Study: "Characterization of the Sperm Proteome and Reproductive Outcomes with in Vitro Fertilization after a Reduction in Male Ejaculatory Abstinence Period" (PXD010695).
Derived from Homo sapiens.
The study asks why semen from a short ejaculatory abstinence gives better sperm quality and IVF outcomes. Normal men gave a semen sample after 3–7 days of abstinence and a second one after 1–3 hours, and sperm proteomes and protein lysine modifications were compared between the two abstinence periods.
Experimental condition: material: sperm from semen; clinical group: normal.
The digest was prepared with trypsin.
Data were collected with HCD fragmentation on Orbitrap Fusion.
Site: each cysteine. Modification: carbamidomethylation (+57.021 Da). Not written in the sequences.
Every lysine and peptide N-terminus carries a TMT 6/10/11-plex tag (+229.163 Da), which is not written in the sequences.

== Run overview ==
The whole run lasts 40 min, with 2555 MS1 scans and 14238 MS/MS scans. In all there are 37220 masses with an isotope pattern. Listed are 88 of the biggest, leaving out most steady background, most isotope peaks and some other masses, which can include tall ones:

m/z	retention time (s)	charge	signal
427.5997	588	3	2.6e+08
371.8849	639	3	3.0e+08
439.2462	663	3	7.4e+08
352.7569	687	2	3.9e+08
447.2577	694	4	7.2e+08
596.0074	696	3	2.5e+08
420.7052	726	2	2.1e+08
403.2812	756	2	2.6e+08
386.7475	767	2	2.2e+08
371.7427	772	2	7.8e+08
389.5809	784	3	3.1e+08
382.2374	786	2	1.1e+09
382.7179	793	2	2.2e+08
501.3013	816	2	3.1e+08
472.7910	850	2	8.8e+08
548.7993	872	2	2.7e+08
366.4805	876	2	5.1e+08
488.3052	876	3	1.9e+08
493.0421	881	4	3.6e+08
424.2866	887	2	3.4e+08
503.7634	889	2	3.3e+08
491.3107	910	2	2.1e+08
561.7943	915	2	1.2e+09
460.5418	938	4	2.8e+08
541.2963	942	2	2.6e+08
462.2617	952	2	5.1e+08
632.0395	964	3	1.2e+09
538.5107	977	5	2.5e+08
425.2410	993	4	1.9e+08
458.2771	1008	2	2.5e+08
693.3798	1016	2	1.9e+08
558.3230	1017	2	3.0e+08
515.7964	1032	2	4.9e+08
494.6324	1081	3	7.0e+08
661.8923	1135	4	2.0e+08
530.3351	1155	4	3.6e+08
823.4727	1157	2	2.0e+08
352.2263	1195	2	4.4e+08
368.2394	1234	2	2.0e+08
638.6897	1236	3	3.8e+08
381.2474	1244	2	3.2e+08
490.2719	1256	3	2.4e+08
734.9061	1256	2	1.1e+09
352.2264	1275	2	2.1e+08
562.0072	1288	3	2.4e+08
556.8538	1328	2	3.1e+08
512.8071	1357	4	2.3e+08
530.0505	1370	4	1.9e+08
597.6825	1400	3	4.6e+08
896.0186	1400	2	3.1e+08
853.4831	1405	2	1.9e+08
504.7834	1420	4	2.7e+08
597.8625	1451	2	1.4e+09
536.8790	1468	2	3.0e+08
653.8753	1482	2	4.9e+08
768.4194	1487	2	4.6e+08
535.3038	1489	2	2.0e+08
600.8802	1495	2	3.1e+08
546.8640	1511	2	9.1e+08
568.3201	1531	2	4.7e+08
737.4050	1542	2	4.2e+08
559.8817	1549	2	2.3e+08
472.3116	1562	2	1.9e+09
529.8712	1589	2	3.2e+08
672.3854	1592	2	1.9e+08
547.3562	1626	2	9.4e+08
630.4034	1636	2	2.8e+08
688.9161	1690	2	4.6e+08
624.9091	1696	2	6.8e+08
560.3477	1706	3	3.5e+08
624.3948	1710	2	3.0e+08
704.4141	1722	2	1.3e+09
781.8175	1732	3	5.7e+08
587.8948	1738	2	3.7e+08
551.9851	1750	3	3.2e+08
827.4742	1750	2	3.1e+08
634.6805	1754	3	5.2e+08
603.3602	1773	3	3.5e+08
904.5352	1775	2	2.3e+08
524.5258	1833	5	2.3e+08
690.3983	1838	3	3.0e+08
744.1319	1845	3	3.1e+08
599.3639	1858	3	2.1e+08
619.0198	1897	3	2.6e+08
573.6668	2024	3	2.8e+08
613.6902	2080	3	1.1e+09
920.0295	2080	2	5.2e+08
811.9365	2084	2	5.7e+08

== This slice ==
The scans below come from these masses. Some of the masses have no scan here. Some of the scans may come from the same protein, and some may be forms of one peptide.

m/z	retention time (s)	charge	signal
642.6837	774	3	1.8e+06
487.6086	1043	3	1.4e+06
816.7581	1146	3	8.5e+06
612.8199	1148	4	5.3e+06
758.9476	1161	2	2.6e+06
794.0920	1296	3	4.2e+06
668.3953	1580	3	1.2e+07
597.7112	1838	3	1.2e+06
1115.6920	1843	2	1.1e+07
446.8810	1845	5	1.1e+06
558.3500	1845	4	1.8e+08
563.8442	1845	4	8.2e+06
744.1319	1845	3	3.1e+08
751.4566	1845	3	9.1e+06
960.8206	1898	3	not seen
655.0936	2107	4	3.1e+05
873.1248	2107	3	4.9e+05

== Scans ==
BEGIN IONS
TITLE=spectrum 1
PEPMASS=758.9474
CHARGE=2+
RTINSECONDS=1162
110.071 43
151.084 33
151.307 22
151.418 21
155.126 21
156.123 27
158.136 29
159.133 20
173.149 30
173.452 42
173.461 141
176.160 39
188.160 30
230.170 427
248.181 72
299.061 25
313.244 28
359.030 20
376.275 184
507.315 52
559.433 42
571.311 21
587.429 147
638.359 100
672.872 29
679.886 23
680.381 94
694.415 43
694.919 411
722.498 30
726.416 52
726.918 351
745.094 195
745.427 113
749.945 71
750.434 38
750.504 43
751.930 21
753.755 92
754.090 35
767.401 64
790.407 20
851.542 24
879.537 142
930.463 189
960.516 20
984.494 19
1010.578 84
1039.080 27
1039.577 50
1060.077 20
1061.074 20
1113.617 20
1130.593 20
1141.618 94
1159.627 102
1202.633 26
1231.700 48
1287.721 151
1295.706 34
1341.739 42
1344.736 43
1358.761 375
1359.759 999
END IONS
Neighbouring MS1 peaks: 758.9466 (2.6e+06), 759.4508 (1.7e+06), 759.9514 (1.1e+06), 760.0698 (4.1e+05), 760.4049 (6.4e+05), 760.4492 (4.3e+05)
Annotation: no ion series assigned
Putative IDs: unassigned

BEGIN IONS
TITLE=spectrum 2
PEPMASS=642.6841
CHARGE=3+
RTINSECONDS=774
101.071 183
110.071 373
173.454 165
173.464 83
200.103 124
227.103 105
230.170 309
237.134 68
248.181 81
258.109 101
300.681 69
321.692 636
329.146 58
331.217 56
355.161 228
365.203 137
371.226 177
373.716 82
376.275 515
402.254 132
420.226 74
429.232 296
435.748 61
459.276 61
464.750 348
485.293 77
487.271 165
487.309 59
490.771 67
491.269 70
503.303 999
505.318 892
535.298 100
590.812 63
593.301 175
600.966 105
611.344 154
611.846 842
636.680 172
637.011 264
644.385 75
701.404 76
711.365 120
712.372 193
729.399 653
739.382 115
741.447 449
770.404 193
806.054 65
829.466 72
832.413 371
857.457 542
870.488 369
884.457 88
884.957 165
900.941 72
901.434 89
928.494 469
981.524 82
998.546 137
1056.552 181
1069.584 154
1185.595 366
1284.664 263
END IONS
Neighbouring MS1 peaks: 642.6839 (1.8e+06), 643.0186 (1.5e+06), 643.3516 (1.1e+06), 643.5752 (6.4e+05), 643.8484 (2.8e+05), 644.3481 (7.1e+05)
Annotation:
376.275: y1
505.318: y2
321.692: y3²⁺
741.447: y4
371.226: y4²⁺
870.488: y5
435.748: y5²⁺
998.546: y6
1069.584: y7
535.298: y7²⁺
712.372: y10²⁺
331.217: b1
402.254: b2
503.303: b3
729.399: b5
857.457: b6
928.494: b7
1056.552: b8
1185.595: b9
1284.664: b10
711.365: b11²⁺
487.309: y2-H2O
981.524: y6-NH3
490.771: y6-H2O²⁺
590.812: y8-NH3²⁺
485.293: b3-H2O
701.404: a5
829.466: a6
636.680: prec-H2O³⁺
637.011: prec-NH3³⁺
200.103: QA internal
227.103: PQ[+0.9840] internal
237.134: VH internal
258.109: Q[+0.9840]Q internal
329.146: Q[+0.9840]QA internal
355.161: PQ[+0.9840]Q internal
101.071: imm. Q
110.071: imm. H
230.170: tag ion
491.269: y6-H2O²⁺ 13C
Putative IDs:
#1 TATPQ[+0.9840]QAQEVHEK, probability 0.98

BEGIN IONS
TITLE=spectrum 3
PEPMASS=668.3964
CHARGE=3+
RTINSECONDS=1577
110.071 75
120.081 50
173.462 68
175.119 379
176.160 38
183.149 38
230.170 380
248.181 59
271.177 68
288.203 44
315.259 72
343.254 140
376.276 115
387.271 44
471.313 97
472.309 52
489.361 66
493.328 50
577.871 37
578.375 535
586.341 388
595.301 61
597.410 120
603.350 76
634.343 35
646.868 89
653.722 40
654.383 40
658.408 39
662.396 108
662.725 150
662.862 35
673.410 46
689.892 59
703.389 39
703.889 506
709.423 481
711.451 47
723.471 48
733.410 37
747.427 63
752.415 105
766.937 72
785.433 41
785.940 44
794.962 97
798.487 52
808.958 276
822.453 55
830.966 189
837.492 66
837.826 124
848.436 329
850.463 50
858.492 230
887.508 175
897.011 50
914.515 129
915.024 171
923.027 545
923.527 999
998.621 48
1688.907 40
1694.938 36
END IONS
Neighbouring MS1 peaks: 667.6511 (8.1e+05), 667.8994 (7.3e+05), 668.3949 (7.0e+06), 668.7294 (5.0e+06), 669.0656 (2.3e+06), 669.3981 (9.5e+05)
Annotation:
175.119: y1
288.203: y2
387.271: y3
597.410: y5
711.451: y6
798.487: y7
578.375: y8²⁺
709.423: y10²⁺
766.937: y11²⁺
830.966: y12²⁺
343.254: b1
471.313: b2
586.341: b3
733.410: b4
848.436: b5
603.350: b6²⁺
646.868: b7²⁺
703.889: b8²⁺
752.415: b9²⁺
808.958: b10²⁺
858.492: b11²⁺
271.177: y2-NH3
822.453: y12-NH3²⁺
315.259: a1
662.396: prec-H2O³⁺
662.725: prec-NH3³⁺
120.081: imm. F
230.170: tag ion
Putative IDs:
#1 LQDFDKSNPIVLR, probability 0.99

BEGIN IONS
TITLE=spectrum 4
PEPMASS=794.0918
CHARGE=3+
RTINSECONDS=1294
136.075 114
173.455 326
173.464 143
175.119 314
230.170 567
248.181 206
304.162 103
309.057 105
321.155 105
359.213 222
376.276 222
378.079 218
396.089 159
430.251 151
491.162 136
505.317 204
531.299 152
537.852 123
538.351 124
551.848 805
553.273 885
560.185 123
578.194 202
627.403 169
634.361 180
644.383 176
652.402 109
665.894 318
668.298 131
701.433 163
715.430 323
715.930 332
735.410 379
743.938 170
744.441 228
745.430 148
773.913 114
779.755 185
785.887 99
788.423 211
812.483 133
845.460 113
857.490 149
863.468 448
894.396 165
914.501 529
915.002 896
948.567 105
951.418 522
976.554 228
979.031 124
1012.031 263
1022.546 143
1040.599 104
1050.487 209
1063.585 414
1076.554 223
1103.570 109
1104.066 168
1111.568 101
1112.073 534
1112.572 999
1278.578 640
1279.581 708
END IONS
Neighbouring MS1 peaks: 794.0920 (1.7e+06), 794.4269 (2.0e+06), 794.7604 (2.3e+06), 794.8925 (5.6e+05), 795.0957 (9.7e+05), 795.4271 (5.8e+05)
Annotation:
175.119: y1
553.273: y5
668.298: y6
894.396: y8
951.418: y9
1050.487: y10
1278.578: y12
359.213: b1
430.251: b2
531.299: b3
644.383: b4
745.430: b5
551.848: b6²⁺
665.894: b8²⁺
715.430: b9²⁺
743.938: b10²⁺
914.501: b13²⁺
1103.570: b17²⁺
321.155: y2-NH3
788.423: prec-NH3³⁺
136.075: imm. Y
230.170: tag ion
715.930: b9²⁺ 13C
744.441: b10²⁺ 13C
915.002: b13²⁺ 13C
1104.066: b17²⁺ 13C
1279.581: y12 13C
Putative IDs:
#1 EATLTKPMVGPEDAGSYR, probability 0.99

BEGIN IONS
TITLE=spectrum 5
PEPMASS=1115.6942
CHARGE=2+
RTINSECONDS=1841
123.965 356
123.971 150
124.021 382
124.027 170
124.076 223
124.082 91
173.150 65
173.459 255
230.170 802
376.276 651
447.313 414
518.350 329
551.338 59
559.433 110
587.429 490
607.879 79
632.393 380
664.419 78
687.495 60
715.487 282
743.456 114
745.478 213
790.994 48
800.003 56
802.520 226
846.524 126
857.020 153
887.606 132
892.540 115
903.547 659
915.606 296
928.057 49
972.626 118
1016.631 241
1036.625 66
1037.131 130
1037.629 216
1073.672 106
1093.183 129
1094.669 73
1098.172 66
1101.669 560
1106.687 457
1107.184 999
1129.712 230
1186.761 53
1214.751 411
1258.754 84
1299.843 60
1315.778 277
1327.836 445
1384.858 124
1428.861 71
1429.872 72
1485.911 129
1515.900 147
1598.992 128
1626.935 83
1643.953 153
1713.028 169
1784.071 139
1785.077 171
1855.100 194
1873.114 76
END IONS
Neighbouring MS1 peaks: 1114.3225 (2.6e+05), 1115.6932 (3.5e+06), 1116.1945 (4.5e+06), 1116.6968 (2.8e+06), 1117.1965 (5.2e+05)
Annotation:
376.276: y1
447.313: y2
518.350: y3
632.393: y4
745.478: y5
846.524: y6
903.547: y7
1016.631: y8
1129.712: y9
1258.754: y10
1315.778: y11
1428.861: y12
1515.900: y13
1643.953: y14
587.429: b1
715.487: b2
802.520: b3
915.606: b4
972.626: b5
1101.669: b6
1214.751: b7
607.879: b7²⁺
1327.836: b8
664.419: b8²⁺
1384.858: b9
1485.911: b10
743.456: b10²⁺
1598.992: b11
800.003: b11²⁺
1713.028: b12
857.020: b12²⁺
1784.071: b13
892.540: b13²⁺
1855.100: b14
928.057: b14²⁺
1626.935: y14-NH3
790.994: b11-H2O²⁺
559.433: a1
687.495: a2
887.606: a4
1073.672: a6
1186.761: a7
1299.843: a8
1106.687: prec-H2O²⁺
1107.184: prec-NH3²⁺
230.170: tag ion
1429.872: y12 13C
1785.077: b13 13C
Putative IDs:
#1 KQSLGELIGTLNAAK, probability 0.99

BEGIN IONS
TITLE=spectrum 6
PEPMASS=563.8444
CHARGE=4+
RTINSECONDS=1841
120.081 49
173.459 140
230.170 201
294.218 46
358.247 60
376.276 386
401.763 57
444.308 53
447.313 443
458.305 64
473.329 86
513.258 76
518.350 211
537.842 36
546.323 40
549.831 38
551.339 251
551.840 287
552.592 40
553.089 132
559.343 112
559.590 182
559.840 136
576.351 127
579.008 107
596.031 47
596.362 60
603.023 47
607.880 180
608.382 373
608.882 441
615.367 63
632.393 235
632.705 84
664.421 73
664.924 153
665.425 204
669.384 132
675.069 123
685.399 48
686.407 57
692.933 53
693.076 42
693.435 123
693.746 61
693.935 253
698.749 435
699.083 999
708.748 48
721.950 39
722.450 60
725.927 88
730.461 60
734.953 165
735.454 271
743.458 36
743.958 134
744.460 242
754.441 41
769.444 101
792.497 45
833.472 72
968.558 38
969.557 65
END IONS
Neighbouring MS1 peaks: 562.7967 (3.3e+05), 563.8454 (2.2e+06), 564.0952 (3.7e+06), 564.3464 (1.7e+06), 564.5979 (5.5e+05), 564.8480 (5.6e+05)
Annotation: no ion series assigned
Putative IDs: unidentified

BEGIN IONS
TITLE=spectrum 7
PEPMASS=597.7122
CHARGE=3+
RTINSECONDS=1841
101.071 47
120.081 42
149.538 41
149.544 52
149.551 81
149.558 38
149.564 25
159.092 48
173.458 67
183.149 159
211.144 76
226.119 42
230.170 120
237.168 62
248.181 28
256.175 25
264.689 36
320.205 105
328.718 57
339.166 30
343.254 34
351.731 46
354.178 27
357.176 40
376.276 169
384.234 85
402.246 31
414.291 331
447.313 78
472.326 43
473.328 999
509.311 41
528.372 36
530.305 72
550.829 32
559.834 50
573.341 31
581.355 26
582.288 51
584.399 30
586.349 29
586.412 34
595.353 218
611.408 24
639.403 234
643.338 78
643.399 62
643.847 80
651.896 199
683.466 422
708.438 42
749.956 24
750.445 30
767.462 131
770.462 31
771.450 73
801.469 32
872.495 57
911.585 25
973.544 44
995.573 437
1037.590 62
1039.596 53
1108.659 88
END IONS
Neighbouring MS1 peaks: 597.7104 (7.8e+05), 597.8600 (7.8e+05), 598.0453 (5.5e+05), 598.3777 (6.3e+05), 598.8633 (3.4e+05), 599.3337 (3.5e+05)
Annotation:
376.276: y1
473.328: y2
237.168: y2²⁺
586.412: y3
683.466: y4
911.585: y6
343.254: b1
414.291: b2
639.403: b4
767.462: b5
995.573: b7
1108.659: b8
611.408: a4
183.149: IP-CO internal
211.144: IP internal
226.119: PQ internal
354.178: PQQ internal
357.176: QLD internal
582.288: PQQLD internal
101.071: imm. Q
230.170: tag ion
Putative IDs:
#1 LAPQQLDIPIPK, probability 0.99

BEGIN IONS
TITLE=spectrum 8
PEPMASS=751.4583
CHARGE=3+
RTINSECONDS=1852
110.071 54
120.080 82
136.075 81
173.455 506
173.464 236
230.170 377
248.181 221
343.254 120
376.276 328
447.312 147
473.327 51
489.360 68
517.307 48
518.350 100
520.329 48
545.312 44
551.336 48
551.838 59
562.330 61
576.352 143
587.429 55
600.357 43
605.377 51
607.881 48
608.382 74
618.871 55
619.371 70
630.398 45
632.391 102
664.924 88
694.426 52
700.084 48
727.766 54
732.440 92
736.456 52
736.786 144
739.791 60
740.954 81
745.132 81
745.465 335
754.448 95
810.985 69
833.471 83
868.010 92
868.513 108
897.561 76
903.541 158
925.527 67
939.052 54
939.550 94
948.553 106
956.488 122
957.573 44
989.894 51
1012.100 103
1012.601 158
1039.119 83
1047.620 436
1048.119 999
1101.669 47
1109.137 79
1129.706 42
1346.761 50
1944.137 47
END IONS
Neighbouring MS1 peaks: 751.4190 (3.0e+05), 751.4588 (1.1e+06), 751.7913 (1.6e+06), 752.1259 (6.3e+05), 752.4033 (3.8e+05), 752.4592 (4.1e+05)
Annotation: no ion series assigned
Putative IDs: no peptide assigned

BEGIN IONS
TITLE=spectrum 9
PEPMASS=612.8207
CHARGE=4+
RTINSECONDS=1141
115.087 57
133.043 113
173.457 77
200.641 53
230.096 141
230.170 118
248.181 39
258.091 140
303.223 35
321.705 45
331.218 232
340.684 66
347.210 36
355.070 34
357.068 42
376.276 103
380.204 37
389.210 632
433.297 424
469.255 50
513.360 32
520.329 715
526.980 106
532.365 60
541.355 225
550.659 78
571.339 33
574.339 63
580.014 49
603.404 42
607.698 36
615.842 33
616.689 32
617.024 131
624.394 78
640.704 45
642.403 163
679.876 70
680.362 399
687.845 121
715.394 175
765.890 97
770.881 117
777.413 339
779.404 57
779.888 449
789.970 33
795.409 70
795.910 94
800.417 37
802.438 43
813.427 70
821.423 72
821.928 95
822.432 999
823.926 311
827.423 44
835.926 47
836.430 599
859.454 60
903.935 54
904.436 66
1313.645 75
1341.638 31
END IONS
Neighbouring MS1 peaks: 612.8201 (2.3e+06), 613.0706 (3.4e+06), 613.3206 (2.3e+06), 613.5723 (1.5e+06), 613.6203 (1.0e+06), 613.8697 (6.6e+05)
Annotation:
376.276: y1
433.297: y2
520.329: y3
680.362: y4
340.684: y4²⁺
777.413: y5
389.210: y5²⁺
615.842: y9²⁺
679.876: y10²⁺
715.394: y11²⁺
795.409: y12²⁺
823.926: y13²⁺
903.935: y14²⁺
331.218: b1
541.355: b3
642.403: b4
802.438: b5
859.454: b6
687.845: b10²⁺
779.888: b12²⁺
836.430: b13²⁺
380.204: y5-H2O²⁺
624.394: b4-H2O
770.881: b12-H2O²⁺
827.423: b13-H2O²⁺
303.223: a1
513.360: a3
230.096: PC-CO internal
258.091: PC internal
469.255: QRPS internal
133.043: imm. C(cam)
230.170: tag ion
795.910: y12²⁺ 13C
904.436: y14²⁺ 13C
Putative IDs:
#1 TPLTCGCAQRPSIPCSGK, probability 0.99

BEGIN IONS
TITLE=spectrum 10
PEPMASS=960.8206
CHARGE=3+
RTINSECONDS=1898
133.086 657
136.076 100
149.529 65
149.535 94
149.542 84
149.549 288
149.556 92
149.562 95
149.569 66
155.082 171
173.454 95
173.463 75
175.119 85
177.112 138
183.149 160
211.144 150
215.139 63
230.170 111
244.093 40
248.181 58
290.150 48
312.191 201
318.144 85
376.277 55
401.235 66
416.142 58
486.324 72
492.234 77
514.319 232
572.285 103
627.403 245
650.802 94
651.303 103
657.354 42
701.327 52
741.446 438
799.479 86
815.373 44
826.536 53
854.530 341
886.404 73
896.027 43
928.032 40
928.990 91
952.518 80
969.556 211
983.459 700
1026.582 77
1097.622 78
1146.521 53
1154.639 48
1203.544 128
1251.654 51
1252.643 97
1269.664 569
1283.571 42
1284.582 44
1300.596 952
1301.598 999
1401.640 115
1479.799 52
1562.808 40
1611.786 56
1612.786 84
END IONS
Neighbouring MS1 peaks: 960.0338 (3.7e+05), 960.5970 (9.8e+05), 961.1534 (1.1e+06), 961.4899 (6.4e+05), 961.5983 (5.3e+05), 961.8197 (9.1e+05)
Annotation:
175.119: y1
572.285: y4
701.327: y5
815.373: y6
886.404: y7
983.459: y8
492.234: y8²⁺
1146.521: y9
1203.544: y10
1300.596: y11
650.802: y11²⁺
1401.640: y12
1611.786: y14
401.235: b2
514.319: b3
627.403: b4
741.446: b5
854.530: b6
969.556: b7
1026.582: b8
1097.622: b9
1154.639: b10
1269.664: b11
1479.799: b13
1283.571: y11-NH3
1251.654: b11-H2O
1252.643: b11-NH3
486.324: a3
826.536: a6
155.082: PG internal
183.149: PL-CO internal
211.144: PL internal
215.139: LT internal
244.093: NE internal
312.191: PLT internal
318.144: PGY internal
136.076: imm. Y
230.170: tag ion
651.303: y11²⁺ 13C
1284.582: y11-NH3 13C
1301.598: y11 13C
1612.786: y14 13C
Putative IDs:
#1 GNILNLN[+0.9840]GAGDPLTPGYPANEYAYR, probability 0.99

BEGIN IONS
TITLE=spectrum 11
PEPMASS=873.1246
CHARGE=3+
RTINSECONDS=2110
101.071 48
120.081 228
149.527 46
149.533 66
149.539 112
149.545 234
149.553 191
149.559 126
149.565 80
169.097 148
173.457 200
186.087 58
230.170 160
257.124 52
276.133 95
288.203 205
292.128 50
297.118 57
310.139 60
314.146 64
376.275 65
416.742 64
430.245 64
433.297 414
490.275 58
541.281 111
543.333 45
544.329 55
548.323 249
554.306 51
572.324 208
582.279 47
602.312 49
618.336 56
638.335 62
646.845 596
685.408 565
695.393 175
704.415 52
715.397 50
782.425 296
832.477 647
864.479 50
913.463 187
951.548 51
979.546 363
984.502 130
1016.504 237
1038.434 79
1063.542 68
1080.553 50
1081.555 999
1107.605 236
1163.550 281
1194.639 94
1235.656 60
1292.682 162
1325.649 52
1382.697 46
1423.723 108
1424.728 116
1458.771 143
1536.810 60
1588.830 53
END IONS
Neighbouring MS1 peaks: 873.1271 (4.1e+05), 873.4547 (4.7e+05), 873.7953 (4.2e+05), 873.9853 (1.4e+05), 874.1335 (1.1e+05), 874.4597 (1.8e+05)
Annotation:
376.275: y1
433.297: y2
548.323: y3
695.393: y4
782.425: y5
913.463: y6
984.502: y7
1081.555: y8
541.281: y8²⁺
1194.639: y9
1382.697: y11
572.324: b3
685.408: b4
832.477: b5
979.546: b6
1107.605: b7
1235.656: b8
1292.682: b9
1423.723: b10
1536.810: b11
1063.542: y8-H2O
544.329: a3
951.548: a6
169.097: PA internal
186.087: QG internal
257.124: QQ internal
276.133: FQ internal
314.146: QQG internal
101.071: imm. Q
120.081: imm. F
230.170: tag ion
1424.728: b10 13C
Putative IDs:
#1 ENVIFFQQGMLPAMSFDGK, probability 0.99

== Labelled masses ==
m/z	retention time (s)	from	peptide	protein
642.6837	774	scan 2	TATPQ[+0.9840]QAQEVHEK	TPI1
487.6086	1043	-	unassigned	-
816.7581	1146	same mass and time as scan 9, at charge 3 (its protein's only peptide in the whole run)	TPLTCGCAQRPSIPCSGK	SPMIP5 (rests on one peptide)
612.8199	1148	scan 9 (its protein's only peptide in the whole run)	TPLTCGCAQRPSIPCSGK	SPMIP5 (rests on one peptide)
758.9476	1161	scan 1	unassigned	-
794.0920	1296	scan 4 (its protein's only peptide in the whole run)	EATLTKPMVGPEDAGSYR	IZUMO1 (rests on one peptide)
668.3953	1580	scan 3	LQDFDKSNPIVLR	FOLH1
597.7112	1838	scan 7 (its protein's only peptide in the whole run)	LAPQQLDIPIPK	IQCA1 (rests on one peptide)
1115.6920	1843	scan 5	KQSLGELIGTLNAAK	TPI1
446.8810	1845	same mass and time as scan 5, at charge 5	KQSLGELIGTLNAAK	TPI1
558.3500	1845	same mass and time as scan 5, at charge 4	KQSLGELIGTLNAAK	TPI1
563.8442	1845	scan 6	unassigned	-
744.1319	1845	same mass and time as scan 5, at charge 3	KQSLGELIGTLNAAK	TPI1
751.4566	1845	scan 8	unassigned	-
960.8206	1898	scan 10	GNILNLN[+0.9840]GAGDPLTPGYPANEYAYR	FOLH1
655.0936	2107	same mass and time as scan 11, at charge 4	ENVIFFQQGMLPAMSFDGK	UAP1
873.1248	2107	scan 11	ENVIFFQQGMLPAMSFDGK	UAP1

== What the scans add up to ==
- Scans 2 and 5: 2 peptides of Triosephosphate isomerase (TPI1, P60174). These scans cover residues 19-33 and 176-188 of its 249 residues.
- Scans 3 and 10: 2 peptides of Glutamate carboxypeptidase 2 (FOLH1, Q04609). These scans cover residues 256-280 and 650-662 of its 750 residues.